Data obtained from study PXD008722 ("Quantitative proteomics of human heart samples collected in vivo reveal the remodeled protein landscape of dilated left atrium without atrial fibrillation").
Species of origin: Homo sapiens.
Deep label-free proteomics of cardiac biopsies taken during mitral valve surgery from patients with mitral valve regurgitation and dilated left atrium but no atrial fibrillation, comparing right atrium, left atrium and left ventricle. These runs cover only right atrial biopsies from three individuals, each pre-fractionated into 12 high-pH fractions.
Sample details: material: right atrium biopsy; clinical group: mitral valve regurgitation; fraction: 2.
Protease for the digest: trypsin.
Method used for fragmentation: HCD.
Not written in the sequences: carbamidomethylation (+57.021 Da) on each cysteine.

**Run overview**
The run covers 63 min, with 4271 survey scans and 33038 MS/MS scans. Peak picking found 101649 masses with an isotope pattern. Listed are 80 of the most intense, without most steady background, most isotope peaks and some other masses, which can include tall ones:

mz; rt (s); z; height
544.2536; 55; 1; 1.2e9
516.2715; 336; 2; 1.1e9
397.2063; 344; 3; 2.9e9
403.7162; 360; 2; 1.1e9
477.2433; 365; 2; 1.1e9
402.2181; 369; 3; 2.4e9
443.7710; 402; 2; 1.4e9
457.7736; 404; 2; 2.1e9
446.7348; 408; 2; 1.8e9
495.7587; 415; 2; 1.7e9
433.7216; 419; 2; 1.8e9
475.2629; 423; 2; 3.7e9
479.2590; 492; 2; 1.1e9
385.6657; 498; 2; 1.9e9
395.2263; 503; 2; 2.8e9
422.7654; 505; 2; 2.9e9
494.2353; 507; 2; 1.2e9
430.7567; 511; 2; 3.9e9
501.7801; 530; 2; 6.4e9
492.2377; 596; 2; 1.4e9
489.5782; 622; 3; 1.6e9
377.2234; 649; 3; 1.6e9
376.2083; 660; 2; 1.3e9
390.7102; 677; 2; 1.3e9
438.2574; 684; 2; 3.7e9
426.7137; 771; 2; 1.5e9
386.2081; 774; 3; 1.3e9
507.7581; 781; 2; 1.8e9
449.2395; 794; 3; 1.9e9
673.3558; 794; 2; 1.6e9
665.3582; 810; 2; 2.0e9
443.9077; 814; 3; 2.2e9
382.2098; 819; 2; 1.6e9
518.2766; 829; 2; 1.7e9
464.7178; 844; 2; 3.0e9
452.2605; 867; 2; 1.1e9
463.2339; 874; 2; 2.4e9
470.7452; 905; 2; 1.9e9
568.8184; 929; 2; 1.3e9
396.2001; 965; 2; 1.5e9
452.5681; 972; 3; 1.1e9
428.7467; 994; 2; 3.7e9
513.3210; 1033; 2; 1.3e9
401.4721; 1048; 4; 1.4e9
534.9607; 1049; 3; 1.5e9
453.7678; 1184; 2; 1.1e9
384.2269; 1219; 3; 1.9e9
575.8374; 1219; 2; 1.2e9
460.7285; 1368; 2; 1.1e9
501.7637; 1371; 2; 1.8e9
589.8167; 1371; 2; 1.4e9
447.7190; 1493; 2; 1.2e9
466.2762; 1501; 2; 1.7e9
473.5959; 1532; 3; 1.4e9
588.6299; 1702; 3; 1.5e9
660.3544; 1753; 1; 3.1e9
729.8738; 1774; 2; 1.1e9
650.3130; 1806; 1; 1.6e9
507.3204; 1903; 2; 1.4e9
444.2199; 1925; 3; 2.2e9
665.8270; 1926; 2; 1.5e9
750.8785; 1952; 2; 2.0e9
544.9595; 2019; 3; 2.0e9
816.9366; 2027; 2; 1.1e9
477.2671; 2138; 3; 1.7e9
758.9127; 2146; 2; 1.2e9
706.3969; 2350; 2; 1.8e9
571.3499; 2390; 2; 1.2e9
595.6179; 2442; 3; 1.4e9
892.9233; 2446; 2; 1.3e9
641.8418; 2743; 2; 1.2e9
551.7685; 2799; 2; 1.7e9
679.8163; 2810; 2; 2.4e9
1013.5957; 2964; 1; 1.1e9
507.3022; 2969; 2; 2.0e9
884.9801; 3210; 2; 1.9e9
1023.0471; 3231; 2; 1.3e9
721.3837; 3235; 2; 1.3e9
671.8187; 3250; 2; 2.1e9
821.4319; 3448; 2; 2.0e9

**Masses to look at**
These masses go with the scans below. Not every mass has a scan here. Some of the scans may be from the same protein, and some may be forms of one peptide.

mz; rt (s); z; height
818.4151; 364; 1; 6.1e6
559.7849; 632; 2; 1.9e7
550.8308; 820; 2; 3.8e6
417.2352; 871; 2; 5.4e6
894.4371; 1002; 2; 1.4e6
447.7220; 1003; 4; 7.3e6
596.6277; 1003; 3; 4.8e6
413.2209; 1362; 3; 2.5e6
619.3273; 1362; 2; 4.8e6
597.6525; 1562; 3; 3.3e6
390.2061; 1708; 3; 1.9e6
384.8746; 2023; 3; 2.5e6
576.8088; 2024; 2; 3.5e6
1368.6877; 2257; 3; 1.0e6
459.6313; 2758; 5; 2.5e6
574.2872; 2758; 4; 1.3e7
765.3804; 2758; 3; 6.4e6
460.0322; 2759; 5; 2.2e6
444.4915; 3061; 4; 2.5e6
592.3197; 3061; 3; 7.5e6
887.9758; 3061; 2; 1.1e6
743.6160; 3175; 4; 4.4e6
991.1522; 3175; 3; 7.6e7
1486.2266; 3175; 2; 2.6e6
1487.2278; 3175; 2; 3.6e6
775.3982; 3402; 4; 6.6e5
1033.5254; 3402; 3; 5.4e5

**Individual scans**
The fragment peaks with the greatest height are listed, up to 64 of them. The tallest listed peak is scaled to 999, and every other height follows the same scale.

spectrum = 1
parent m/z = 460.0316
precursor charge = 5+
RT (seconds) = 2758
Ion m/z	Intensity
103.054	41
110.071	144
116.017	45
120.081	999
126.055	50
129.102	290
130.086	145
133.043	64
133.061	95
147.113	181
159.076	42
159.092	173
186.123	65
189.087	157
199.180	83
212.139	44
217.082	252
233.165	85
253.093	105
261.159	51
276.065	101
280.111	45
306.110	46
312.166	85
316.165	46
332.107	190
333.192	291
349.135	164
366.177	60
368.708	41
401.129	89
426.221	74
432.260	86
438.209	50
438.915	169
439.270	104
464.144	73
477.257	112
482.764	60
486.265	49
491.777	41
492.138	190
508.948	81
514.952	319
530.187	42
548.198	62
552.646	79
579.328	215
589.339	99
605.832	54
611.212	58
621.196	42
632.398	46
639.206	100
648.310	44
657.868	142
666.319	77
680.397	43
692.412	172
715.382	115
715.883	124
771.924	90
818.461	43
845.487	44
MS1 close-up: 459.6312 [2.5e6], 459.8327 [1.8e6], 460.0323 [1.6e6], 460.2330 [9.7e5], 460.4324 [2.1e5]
Peptide: SEDCFILDHGKDGKIFVWK selected as M+2 (prob. 0.99)
Protein: Gelsolin (GSN, P06396)
Peak annotations: Imm-H (110.071), Imm-F (120.081), y1-18 (129.102), y1-17 (130.086), Imm-C(cam) (133.043), y1 (147.113), Imm-W (159.092), internal GK (186.123), a2 (189.087), b2 (217.082), internal FI-28 (233.165), internal DH (253.093), internal FI (261.159), internal DC (276.065), y2-17 (316.165), b3 (332.107), y2 (333.192), internal LDH (366.177), y3 (432.260), internal DHGK (438.209), y11(3+) (438.915), y7(2+) (439.270), a4 (464.144), y12(3+) (477.257), b4 (492.138), y13(3+) (514.952), y14(3+) (552.646), y4 (579.328), y10(2+) (589.339), a5 (611.212), b5-18 (621.196), b5 (639.206), y11(2+) (657.868), y5 (692.412), y12(2+) (715.382), y12(2+)+i (715.883), y13(2+) (771.924)

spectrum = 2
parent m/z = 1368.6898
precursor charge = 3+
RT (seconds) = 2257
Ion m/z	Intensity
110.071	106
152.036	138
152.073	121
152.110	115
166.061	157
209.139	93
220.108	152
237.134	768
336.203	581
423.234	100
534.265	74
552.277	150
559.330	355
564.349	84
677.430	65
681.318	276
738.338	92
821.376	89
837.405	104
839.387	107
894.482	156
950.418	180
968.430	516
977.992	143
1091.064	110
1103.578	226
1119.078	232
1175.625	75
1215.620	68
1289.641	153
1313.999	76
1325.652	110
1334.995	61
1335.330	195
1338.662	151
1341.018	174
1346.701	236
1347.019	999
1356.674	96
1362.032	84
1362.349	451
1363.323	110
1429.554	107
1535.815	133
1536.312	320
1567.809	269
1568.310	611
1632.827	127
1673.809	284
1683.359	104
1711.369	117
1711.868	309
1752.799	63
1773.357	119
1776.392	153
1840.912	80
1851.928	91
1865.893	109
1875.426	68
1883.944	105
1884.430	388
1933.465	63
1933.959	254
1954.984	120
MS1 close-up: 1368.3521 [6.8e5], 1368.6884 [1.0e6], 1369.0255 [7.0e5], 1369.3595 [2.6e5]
Peptide: VHVSEEGTEPEAM[Oxidation]LQVLGPKPALPAGTEDTAKEDAANRK selected as M+2 (prob. 0.75); else VHVSEEGTEPEAM[Oxidation]LQ[Deamidated]VLGPKPALPAGTEDTAKEDAANRK selected as M+1 (prob. 0.15)
A deamidated peptide is hard to tell from a heavier isotope of the unmodified one.
Protein: Gelsolin (GSN, P06396)
Peak annotations, assuming the first: Imm-H (110.071), y2(2+) (152.110), a2 (209.139), b2 (237.134), b3 (336.203), b4 (423.234), b5-18 (534.265), b5 (552.277), y5 (559.330), b6 (681.318), b7 (738.338), b8-18 (821.376), y16(2+) (837.405), b8 (839.387), b9-18 (950.418), b9 (968.430), y19(2+) (977.992), y10 (1103.578), y22(2+) (1119.078), y23(2+) (1175.625), y38(3+) (1334.995), y38(3+)+i (1335.330), precursor-17(3+) (1362.349), y30-64(2+) (1535.815), y30-64(2+)+i (1536.312), y30(2+) (1567.809), y30(2+)+i (1568.310), y16 (1673.809), y33(2+) (1711.369), y33(2+)+i (1711.868), b16 (1752.799), y18-17 (1840.912), b17 (1865.893), y36-17(2+) (1875.426), y37(2+) (1933.465), y37(2+)+i (1933.959), y19 (1954.984)

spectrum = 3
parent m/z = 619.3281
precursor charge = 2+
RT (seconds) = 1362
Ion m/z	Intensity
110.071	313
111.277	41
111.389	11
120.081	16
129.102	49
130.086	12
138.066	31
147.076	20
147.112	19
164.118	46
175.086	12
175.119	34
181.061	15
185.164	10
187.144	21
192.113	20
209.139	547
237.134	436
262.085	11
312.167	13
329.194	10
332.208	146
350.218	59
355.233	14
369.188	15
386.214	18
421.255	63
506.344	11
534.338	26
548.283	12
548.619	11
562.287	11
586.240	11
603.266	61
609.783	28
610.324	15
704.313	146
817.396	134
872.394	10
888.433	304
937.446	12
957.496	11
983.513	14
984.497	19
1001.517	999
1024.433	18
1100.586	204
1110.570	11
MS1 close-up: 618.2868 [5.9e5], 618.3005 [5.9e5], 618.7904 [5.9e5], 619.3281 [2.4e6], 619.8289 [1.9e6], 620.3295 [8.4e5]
Peptide: HVLALTGCGPGR (prob. 0.99)
Protein: Protein HGH1 homolog (HGH1, Q9BTY7)
Peak annotations: Imm-H (110.071), y1 (175.119), a2 (209.139), b2 (237.134), y3-17 (312.167), y3 (329.194), b3-18 (332.208), b3 (350.218), y4-17 (369.188), y4 (386.214), b4 (421.255), a5 (506.344), b5 (534.338), y6-17 (586.240), y6 (603.266), precursor-18(2+) (610.324), y7 (704.313), y8 (817.396), y9 (888.433), y10-18 (983.513), y10-17 (984.497), y10 (1001.517), y11 (1100.586)

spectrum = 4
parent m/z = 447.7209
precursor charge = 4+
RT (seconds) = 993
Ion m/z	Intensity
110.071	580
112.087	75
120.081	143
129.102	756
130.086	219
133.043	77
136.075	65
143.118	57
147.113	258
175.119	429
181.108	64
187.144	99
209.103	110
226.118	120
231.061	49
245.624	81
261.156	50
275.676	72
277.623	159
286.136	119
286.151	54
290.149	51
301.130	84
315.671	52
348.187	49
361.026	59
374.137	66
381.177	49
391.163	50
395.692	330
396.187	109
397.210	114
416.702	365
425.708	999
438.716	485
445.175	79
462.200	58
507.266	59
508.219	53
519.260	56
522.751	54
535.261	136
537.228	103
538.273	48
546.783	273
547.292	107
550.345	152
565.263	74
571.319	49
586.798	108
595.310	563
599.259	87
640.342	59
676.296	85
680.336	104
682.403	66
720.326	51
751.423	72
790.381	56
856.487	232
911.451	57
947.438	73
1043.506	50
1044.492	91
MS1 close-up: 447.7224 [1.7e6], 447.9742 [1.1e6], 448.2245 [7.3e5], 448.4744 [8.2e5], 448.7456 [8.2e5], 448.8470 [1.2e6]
Peptide: KM[Oxidation]DAHPPRLFACSNK (prob. 0.99)
Protein: Gelsolin (GSN, P06396)
Peak annotations: Imm-H (110.071), Imm-R-17 (112.087), Imm-F (120.081), y1-18 (129.102), y1-17 (130.086), Imm-C(cam) (133.043), y1 (147.113), y2 (261.156), y3 (348.187), b3-17 (374.137), b3 (391.163), y10(3+) (397.210), b4-17 (445.175), b4 (462.200), y4 (508.219), b5-64 (535.261), y9-17(2+) (538.273), y9(2+) (546.783), y10-17(2+) (586.798), y10(2+) (595.310), b5 (599.259), internal PPRLFA (682.403)

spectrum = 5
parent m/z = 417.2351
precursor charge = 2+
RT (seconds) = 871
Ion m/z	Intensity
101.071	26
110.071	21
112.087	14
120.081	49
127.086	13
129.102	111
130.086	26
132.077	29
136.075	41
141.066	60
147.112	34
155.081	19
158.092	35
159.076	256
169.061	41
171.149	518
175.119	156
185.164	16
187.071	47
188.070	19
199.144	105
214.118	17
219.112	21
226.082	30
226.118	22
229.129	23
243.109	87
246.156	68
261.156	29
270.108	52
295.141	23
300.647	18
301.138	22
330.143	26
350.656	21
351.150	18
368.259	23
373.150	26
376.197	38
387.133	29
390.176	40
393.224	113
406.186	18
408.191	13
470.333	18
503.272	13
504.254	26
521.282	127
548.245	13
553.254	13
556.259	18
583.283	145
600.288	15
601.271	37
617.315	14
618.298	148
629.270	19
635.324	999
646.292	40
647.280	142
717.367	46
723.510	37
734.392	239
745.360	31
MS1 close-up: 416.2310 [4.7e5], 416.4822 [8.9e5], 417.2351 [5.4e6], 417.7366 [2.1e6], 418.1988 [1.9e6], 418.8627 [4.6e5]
Peptide: VVNQFAR (prob. 0.99)
Protein: Mitochondrial intermediate peptidase (MIPEP, Q99797)
Peak annotations: Imm-Q (101.071), Imm-R-17 (112.087), Imm-F (120.081), y1-17 (158.092), a2 (171.149), y1 (175.119), b2 (199.144), internal VN (214.118), internal FA (219.112), y2-17 (229.129), internal NQ (243.109), y2 (246.156), y3-17 (376.197), internal NQF (390.176), y3 (393.224), y4-18 (503.272), y4-17 (504.254), y4 (521.282), y5-17 (618.298), y5 (635.324), y6-17 (717.367), y6 (734.392)

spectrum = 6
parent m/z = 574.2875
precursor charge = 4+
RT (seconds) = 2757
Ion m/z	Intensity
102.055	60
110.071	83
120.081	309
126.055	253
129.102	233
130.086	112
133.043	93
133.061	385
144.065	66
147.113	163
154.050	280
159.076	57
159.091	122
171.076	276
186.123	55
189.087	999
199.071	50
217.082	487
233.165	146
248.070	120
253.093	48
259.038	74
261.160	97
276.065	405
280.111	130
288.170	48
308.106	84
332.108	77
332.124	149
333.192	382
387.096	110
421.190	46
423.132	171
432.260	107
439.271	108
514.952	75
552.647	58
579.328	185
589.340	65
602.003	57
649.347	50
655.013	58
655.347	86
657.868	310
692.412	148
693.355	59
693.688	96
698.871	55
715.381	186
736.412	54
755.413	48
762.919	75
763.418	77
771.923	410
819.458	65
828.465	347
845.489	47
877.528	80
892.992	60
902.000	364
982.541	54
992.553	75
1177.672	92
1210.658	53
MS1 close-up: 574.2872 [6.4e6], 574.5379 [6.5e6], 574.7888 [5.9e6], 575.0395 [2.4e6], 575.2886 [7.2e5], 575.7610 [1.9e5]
Peptide: SEDCFILDHGKDGKIFVWK (prob. 0.99)
Protein: Gelsolin (GSN, P06396)
Peak annotations: Imm-E (102.055), Imm-H (110.071), Imm-F (120.081), y1-18 (129.102), y1-17 (130.086), Imm-C(cam) (133.043), y1 (147.113), Imm-W (159.091), internal GK (186.123), a2 (189.087), b2-18 (199.071), b2 (217.082), internal FI-28 (233.165), internal DC-28 (248.070), internal DH (253.093), internal FI (261.160), internal DC (276.065), internal CF-28 (280.111), internal CF (308.106), b3 (332.108), y2 (333.192), internal CFI (421.190), internal DCF (423.132), y3 (432.260), y7(2+) (439.271), y13(3+) (514.952), y14(3+) (552.647), y4 (579.328), y10(2+) (589.340), y16(3+) (655.013), y16(3+)+i (655.347), y11(2+) (657.868), y5 (692.412), y17(3+) (693.355), y17(3+)+i (693.688), y12(2+) (715.381), y13-18(2+) (762.919), y13-18(2+)+i (763.418), y13(2+) (771.923), y14-18(2+) (819.458), y14(2+) (828.465), y7 (877.528), y15-18(2+) (892.992), y15(2+) (902.000), y8 (992.553), y10 (1177.672)

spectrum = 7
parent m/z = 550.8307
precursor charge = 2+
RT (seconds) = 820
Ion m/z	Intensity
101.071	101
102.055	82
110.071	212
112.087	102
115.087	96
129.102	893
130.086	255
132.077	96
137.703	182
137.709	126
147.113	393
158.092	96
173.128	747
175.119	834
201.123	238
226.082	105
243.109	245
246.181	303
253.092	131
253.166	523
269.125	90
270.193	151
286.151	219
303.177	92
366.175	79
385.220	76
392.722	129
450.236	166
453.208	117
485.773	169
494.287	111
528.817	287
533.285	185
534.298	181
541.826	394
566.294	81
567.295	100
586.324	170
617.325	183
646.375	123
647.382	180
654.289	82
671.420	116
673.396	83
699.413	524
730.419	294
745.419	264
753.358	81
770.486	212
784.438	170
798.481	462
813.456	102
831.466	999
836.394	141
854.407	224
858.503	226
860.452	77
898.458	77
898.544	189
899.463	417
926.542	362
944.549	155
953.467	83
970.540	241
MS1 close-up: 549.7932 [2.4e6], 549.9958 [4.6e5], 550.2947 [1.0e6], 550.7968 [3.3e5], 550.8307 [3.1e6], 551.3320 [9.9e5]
Peptide: IRTGSALVQR (prob. 0.99)
Protein: Protein PML (PML, P29590)
Peak annotations: Imm-Q (101.071), Imm-R-17 (112.087), y1-17 (158.092), y1 (175.119), b2-17 (253.166), b2 (270.193), y2-17 (286.151), y2 (303.177), y3-17 (385.220), y9-17(2+) (485.773), y9(2+) (494.287), precursor-18(2+) (541.826), b6 (586.324), a7 (671.420), y6 (673.396), b7 (699.413), y7 (730.419), a8 (770.486), b8 (798.481), y8-18 (813.456), y8 (831.466), a9 (898.544), b9 (926.542), y9-17 (970.540)
Probably mixed in: TVDHLGTEVK (2+, m/z 549.79): y1 (147.113), b2 (201.123), y2 (246.181), b4 (453.208), b5 (566.294), y6 (646.375), y8 (898.458)

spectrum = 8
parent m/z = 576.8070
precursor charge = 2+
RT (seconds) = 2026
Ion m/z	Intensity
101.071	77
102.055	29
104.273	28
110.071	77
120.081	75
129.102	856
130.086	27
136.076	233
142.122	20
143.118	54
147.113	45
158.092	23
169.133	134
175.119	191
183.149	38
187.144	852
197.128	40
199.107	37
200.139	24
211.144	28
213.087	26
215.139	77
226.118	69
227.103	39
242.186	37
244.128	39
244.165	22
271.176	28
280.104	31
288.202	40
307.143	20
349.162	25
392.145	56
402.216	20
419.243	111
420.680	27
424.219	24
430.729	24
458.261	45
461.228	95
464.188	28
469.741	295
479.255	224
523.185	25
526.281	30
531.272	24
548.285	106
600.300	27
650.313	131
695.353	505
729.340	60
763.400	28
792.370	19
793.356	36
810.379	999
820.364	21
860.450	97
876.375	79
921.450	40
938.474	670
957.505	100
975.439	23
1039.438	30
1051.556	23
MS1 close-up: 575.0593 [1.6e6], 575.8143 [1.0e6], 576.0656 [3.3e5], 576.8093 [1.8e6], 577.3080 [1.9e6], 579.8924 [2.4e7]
Peptide: TLKDFEMIR (prob. 0.99)
Protein: Mitochondrial intermediate peptidase (MIPEP, Q99797)
Peak annotations: Imm-E (102.055), Imm-F (120.081), y1-17 (158.092), y1 (175.119), a2 (187.144), b2-18 (197.128), b2 (215.139), internal LK (242.186), internal KD (244.128), y2-17 (271.176), y2 (288.202), internal DFE (392.145), y3-17 (402.216), y3 (419.243), b4 (458.261), y7-17(2+) (461.228), y7(2+) (469.741), internal DFEM (523.185), y8(2+) (526.281), y4 (548.285), y5 (695.353), y6-18 (792.370), y6-17 (793.356), y6 (810.379), y7-17 (921.450), y7 (938.474), y8 (1051.556)

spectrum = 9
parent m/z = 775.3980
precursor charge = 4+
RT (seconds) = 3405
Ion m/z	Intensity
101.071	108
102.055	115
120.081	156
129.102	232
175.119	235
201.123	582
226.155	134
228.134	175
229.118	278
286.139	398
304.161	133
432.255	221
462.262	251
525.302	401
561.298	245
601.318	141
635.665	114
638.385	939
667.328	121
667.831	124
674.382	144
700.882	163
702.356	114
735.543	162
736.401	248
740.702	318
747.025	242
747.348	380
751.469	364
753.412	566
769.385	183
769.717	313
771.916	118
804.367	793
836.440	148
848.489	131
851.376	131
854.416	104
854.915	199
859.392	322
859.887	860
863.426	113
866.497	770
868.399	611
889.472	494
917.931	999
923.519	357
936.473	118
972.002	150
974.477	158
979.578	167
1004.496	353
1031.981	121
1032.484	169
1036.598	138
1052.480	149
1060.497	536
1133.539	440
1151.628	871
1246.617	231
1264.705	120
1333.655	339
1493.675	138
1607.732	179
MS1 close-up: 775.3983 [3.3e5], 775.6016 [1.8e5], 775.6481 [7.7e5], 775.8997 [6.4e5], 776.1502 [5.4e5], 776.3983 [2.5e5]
Peptide: DLPKAVELLGDIVQNCSLEDSQIEKER (prob. 0.99)
Protein: Cytochrome b-c1 complex subunit 1, mitochondrial (UQCRC1, P31930)
Peak annotations: Imm-Q (101.071), Imm-E (102.055), y1 (175.119), a2 (201.123), internal PK (226.155), internal VQ (228.134), b2 (229.118), internal LGD (286.139), y2 (304.161), y3 (432.255), b5 (525.302), y4 (561.298), internal PKAVEL (638.385), y11(2+) (667.328), y11(2+)+i (667.831), y5 (674.382), y12(2+) (747.348), b7 (753.412), y13(2+) (804.367), b8-18 (848.489), y14-18(2+) (859.392), y14-17(2+) (859.887), b8 (866.497), y14(2+) (868.399), y7 (889.472), y15(2+) (917.931), y16(2+) (974.477), b9 (979.578), y8 (1004.496), y17(2+) (1031.981), y17(2+)+i (1032.484), b10 (1036.598), y18(2+) (1060.497), y9 (1133.539), b11 (1151.628), y10 (1246.617), b12 (1264.705), y11 (1333.655), y12 (1493.675), y13 (1607.732)

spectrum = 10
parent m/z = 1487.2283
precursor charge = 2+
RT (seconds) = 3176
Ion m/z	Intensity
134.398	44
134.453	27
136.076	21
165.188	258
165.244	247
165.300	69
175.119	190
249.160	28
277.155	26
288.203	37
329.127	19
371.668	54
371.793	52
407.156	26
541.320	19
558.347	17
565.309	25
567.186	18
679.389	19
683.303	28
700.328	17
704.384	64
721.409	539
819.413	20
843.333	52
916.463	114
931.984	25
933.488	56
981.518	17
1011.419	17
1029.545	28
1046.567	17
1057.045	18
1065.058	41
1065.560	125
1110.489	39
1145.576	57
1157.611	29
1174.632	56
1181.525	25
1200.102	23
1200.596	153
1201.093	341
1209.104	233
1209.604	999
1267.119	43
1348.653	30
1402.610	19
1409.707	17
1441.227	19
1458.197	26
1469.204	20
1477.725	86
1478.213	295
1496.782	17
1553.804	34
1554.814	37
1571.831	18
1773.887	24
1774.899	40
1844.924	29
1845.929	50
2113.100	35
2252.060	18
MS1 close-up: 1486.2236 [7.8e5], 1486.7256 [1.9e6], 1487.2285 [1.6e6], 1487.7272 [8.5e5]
Peptide: YIYDQCPAVAGYGPIEQLPDYNRIR selected as M+2 (prob. 0.99)
Protein: Cytochrome b-c1 complex subunit 1, mitochondrial (UQCRC1, P31930)
Peak annotations: Imm-Y (136.076), y1 (175.119), a2 (249.160), b2 (277.155), y2 (288.203), internal CPA (329.127), internal YDQ (407.156), y4-17 (541.320), y4 (558.347), internal YDQC (567.186), b5 (683.303), y5-17 (704.384), y5 (721.409), y6-17 (819.413), b6 (843.333), y7-17 (916.463), y7 (933.488), b8 (1011.419), y8-17 (1029.545), y8 (1046.567), y19(2+) (1065.058), y19(2+)+i (1065.560), b9 (1110.489), y9-17 (1157.611), y9 (1174.632), b10 (1181.525), y21-18(2+) (1200.102), y21-17(2+) (1200.596), y21-17(2+)+i (1201.093), y21(2+) (1209.104), y21(2+)+i (1209.604), y12-17 (1496.782), y13-17 (1553.804), y13-17+i (1554.814), y15-17 (1773.887), y15-17+i (1774.899), y16-17 (1844.924), y16-17+i (1845.929)

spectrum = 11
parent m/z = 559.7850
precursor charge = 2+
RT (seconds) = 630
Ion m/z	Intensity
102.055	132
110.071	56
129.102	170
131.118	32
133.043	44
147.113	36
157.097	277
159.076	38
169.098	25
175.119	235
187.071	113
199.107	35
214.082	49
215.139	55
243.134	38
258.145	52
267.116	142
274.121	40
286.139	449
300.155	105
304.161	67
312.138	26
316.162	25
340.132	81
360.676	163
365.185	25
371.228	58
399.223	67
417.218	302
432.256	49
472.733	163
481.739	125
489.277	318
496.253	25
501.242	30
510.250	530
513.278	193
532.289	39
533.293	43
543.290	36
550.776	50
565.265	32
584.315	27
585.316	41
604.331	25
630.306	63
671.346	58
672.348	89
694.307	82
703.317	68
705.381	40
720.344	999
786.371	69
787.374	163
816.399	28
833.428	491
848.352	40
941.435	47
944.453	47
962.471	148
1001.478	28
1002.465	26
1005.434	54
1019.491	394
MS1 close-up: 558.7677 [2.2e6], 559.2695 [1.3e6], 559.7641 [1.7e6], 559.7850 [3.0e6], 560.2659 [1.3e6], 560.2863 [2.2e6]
Peptide: VGELCAGKER (prob. 0.99)
Protein: Vinculin (VCL, P18206)
Peak annotations: Imm-E (102.055), a2 (129.102), Imm-C(cam) (133.043), b2 (157.097), internal GE-28 (159.076), y1 (175.119), internal GE (187.071), internal EL-28 (215.139), internal EL (243.134), a3 (258.145), internal LC (274.121), b3 (286.139), internal GEL (300.155), y2 (304.161), y6(2+) (360.676), a4 (371.228), b4 (399.223), y7(2+) (417.218), y3 (432.256), b9(2+) (472.733), y8(2+) (481.739), y4 (489.277), y9-18(2+) (501.242), y9(2+) (510.250), y5-17 (543.290), precursor-18(2+) (550.776), y6-17 (703.317), y6 (720.344), y7-17 (816.399), y7 (833.428), b9 (944.453), y8 (962.471), y9-18 (1001.478), y9-17 (1002.465), y9 (1019.491)

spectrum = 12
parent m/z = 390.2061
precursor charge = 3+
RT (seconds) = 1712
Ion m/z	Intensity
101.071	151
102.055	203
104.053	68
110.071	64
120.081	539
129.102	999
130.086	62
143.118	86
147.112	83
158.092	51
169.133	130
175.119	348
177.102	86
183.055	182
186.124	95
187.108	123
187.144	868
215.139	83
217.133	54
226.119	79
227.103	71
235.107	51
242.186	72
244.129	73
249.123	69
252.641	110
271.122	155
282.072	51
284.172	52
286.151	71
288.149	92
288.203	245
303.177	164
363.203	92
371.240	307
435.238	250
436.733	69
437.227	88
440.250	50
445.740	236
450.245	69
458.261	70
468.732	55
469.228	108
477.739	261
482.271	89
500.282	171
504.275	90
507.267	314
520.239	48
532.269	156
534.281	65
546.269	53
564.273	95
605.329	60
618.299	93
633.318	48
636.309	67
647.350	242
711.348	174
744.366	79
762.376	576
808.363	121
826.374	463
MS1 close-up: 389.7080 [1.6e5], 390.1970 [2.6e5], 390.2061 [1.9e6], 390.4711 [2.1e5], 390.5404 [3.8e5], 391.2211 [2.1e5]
Relative to scan 8, the neutral mass is about 16.00 Da heavier. The peaks in common include that scan's b2, b4, y1 and y2. Moved by the same mass, divided by the ion's charge: that scan's y3 to 435.238, y5 to 711.348, y6 to 826.374, y7(2+) to 477.739, y8(2+) to 534.281.
Peptide: TLKDFEM[Oxidation]IR (prob. 0.99)
Protein: Mitochondrial intermediate peptidase (MIPEP, Q99797)
Peak annotations: Imm-E (102.055), Imm-M (104.053), Imm-F (120.081), y1-17 (158.092), y1 (175.119), a2 (187.144), b2 (215.139), y2 (288.203), y3-64 (371.240), y3 (435.238), b4-18 (440.250), y7-64(2+) (445.740), b4 (458.261), y7-18(2+) (468.732), y7-17(2+) (469.228), y7(2+) (477.739), y4-64 (500.282), internal KDFE (520.239), y8(2+) (534.281), y4-18 (546.269), b5 (605.329), y5-64 (647.350), y5 (711.348), y6-64 (762.376), y6-18 (808.363), y6 (826.374)

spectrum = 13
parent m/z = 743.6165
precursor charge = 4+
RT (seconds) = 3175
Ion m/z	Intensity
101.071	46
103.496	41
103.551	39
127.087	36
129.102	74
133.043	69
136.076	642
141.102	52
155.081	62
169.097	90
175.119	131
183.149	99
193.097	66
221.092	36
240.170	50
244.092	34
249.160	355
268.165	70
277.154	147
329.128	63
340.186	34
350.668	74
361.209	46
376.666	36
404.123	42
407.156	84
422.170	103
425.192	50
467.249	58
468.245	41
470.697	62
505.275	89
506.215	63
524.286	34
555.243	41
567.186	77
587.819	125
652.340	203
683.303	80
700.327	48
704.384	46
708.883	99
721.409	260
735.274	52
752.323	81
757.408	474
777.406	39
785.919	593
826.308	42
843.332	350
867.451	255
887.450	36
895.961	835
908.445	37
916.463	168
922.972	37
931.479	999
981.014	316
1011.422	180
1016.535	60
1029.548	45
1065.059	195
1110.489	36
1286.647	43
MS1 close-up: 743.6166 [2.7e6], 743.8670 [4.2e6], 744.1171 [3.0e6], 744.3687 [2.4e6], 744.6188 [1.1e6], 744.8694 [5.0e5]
Peptide: YIYDQCPAVAGYGPIEQLPDYNRIR (prob. 0.99)
Protein: Cytochrome b-c1 complex subunit 1, mitochondrial (UQCRC1, P31930)
Peak annotations: Imm-Q (101.071), internal GP-28 (127.087), Imm-C(cam) (133.043), Imm-Y (136.076), internal PA-28 (141.102), internal GP (155.081), internal PA (169.097), y1 (175.119), internal GY-28 (193.097), internal GY (221.092), internal DQ (244.092), a2 (249.160), internal PAV (268.165), b2 (277.154), internal CPA (329.128), internal PIE (340.186), y5(2+) (361.209), internal DQC (404.123), internal YDQ (407.156), y7(2+) (467.249), internal PIEQ (468.245), y12(3+) (505.275), y13(3+) (524.286), b4 (555.243), internal YDQC (567.186), y9(2+) (587.819), y10(2+) (652.340), b5 (683.303), y5-17 (704.384), y11(2+) (708.883), y5 (721.409), y12(2+) (757.408), y13-17(2+) (777.406), y13(2+) (785.919), b6-17 (826.308), b6 (843.332), y14(2+) (867.451), y15-17(2+) (887.450), y15(2+) (895.961), y7-17 (916.463), y16-17(2+) (922.972), y16(2+) (931.479), y17(2+) (981.014), b8 (1011.422), y18(2+) (1016.535), y8-17 (1029.548), y19(2+) (1065.059), b9 (1110.489), y10-17 (1286.647)

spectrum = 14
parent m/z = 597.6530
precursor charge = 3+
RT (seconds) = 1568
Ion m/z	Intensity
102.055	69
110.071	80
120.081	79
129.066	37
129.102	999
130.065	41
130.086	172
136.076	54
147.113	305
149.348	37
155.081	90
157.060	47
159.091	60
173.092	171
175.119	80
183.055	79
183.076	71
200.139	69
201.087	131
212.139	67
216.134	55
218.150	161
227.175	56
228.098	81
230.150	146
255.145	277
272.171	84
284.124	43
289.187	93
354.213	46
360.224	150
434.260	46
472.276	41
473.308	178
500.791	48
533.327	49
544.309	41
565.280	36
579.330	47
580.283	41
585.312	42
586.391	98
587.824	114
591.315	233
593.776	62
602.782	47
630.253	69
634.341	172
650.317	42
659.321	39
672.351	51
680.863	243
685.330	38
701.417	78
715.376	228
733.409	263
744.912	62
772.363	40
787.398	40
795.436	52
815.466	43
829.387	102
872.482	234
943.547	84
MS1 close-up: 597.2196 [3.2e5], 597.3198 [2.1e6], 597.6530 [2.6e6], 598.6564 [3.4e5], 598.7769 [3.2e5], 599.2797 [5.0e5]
Peptide: EATKWSSKGNDIIAAAK selected as M+1 (prob. 0.99)
Protein: Vinculin (VCL, P18206)
Peak annotations: a1 (102.055), y1-18 (129.102), y1-17 (130.086), y1 (147.113), Imm-W (159.091), a2 (173.092), b2-18 (183.076), y2-18 (200.139), b2 (201.087), internal TK-18 (212.139), internal SK (216.134), y2 (218.150), internal II (227.175), internal TK (230.150), b3-18 (284.124), y3 (289.187), y4 (360.224), y5 (473.308), y10(2+) (500.791), y11(2+) (544.309), y6 (586.391), y12(2+) (587.824), precursor-18(3+) (591.315), b11-18(2+) (593.776), b11(2+) (602.782), b12-18(2+) (650.317), b12(2+) (659.321), y13-17(2+) (672.351), y13(2+) (680.863), b6-18 (685.330), y7 (701.417), y14(2+) (744.912), b7-18 (772.363), y15(2+) (795.436), y8 (815.466), y9 (872.482)

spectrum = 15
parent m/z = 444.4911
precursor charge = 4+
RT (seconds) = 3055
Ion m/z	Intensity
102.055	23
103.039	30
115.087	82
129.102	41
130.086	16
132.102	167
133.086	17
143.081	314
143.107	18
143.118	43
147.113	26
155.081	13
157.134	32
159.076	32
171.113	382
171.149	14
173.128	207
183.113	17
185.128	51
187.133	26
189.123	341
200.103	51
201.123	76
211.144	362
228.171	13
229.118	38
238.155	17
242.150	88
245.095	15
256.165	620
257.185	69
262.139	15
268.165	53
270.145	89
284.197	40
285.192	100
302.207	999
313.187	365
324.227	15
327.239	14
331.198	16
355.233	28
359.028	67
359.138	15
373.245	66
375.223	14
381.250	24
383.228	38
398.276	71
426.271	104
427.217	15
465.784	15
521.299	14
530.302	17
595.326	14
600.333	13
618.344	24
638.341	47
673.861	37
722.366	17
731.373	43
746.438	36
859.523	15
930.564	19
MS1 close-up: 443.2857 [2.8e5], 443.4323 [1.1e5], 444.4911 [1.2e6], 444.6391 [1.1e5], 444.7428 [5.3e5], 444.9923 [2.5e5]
Peptide: SLLDASEEAIKKDLDK (prob. 0.90)
Protein: Vinculin (VCL, P18206)
Peak annotations: Imm-E (102.055), y1-18 (129.102), y1-17 (130.086), y1 (147.113), a2 (173.128), b2-18 (183.113), b2 (201.123), y2 (262.139), y3 (375.223), y8(2+) (465.784), y9-18(2+) (521.299), y9(2+) (530.302), y5-18 (600.333), y5 (618.344), y11(2+) (638.341), y12(2+) (673.861), y13-18(2+) (722.366), y13(2+) (731.373), y6 (746.438), y7 (859.523), y8 (930.564)

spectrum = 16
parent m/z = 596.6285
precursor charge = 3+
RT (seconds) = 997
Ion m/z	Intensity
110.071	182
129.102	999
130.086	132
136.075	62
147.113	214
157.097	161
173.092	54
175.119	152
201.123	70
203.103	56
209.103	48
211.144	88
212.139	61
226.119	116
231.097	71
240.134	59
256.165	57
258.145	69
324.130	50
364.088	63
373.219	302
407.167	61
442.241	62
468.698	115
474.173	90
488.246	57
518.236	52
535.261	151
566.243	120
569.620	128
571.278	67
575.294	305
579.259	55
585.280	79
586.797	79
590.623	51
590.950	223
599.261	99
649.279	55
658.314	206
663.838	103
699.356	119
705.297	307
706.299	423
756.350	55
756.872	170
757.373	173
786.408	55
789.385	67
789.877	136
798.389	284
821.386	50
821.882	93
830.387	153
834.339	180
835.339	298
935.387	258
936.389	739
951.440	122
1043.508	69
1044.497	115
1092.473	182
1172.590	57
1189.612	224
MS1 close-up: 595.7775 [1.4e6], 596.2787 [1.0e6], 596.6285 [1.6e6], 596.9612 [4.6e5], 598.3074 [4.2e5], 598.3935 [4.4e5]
Peptide: KM[Oxidation]DAHPPRLFACSNK (prob. 0.99)
Protein: Gelsolin (GSN, P06396)
Peak annotations: Imm-H (110.071), y1-18 (129.102), y1-17 (130.086), y1 (147.113), b2-64 (212.139), internal DAH (324.130), b5-64 (535.261), precursor-64(3+) (575.294), y5 (579.259), y10-17(2+) (586.797), precursor-18(3+) (590.623), precursor-17(3+) (590.950), b5 (599.261), y11(2+) (663.838), y12(2+) (699.356), y13(2+) (756.872), y13(2+)+i (757.373), y14-64(2+) (798.389), b14(2+) (821.386), y14-17(2+) (821.882), y14(2+) (830.387), y10-17 (1172.590), y10 (1189.612)

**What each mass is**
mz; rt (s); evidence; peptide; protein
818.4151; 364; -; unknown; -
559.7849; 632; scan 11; VGELCAGKER; VCL
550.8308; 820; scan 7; IRTGSALVQR; PML
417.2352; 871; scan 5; VVNQFAR; MIPEP
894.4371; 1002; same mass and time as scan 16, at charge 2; KM[Oxidation]DAHPPRLFACSNK; GSN
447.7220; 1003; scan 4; KM[Oxidation]DAHPPRLFACSNK; GSN
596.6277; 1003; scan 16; KM[Oxidation]DAHPPRLFACSNK; GSN
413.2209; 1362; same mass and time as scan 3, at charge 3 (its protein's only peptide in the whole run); HVLALTGCGPGR; HGH1 (rests on one peptide)
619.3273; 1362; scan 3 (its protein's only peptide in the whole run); HVLALTGCGPGR; HGH1 (rests on one peptide)
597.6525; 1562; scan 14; EATKWSSKGNDIIAAAK selected as M+1; VCL
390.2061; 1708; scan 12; TLKDFEM[Oxidation]IR; MIPEP
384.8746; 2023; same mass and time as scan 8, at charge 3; TLKDFEMIR; MIPEP
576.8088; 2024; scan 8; TLKDFEMIR; MIPEP
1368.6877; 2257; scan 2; VHVSEEGTEPEAM[Oxidation]LQVLGPKPALPAGTEDTAKEDAANRK selected as M+2 (uncertain); GSN
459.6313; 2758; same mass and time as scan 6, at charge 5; SEDCFILDHGKDGKIFVWK; GSN
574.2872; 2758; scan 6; SEDCFILDHGKDGKIFVWK; GSN
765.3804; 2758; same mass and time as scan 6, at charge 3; SEDCFILDHGKDGKIFVWK; GSN
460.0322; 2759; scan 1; SEDCFILDHGKDGKIFVWK selected as M+2; GSN
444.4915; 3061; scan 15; SLLDASEEAIKKDLDK; VCL
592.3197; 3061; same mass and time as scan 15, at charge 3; SLLDASEEAIKKDLDK; VCL
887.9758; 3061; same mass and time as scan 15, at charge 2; SLLDASEEAIKKDLDK; VCL
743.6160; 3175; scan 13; YIYDQCPAVAGYGPIEQLPDYNRIR; UQCRC1
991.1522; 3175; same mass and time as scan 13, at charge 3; YIYDQCPAVAGYGPIEQLPDYNRIR; UQCRC1
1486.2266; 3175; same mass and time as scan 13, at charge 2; YIYDQCPAVAGYGPIEQLPDYNRIR; UQCRC1
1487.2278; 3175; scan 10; YIYDQCPAVAGYGPIEQLPDYNRIR selected as M+2; UQCRC1
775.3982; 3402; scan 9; DLPKAVELLGDIVQNCSLEDSQIEKER; UQCRC1
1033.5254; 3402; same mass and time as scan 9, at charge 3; DLPKAVELLGDIVQNCSLEDSQIEKER; UQCRC1

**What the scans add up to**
- Scans 1, 2, 4, 6 and 16: 3 peptides of Gelsolin (GSN, P06396). These scans cover residues 258-296, 328-346 and 661-675 of its 782 residues.
- Scans 5, 8 and 12: 2 peptides of Mitochondrial intermediate peptidase (MIPEP, Q99797). These scans cover residues 332-340 and 539-545 of its 713 residues.
- Scans 9, 10 and 13: 2 peptides of Cytochrome b-c1 complex subunit 1, mitochondrial (UQCRC1, P31930). These scans cover residues 139-165 and 448-472 of its 480 residues.
- Scans 11, 14 and 15: 3 peptides of Vinculin (VCL, P18206). These scans cover residues 309-318, 721-736 and 976-992 of its 1134 residues.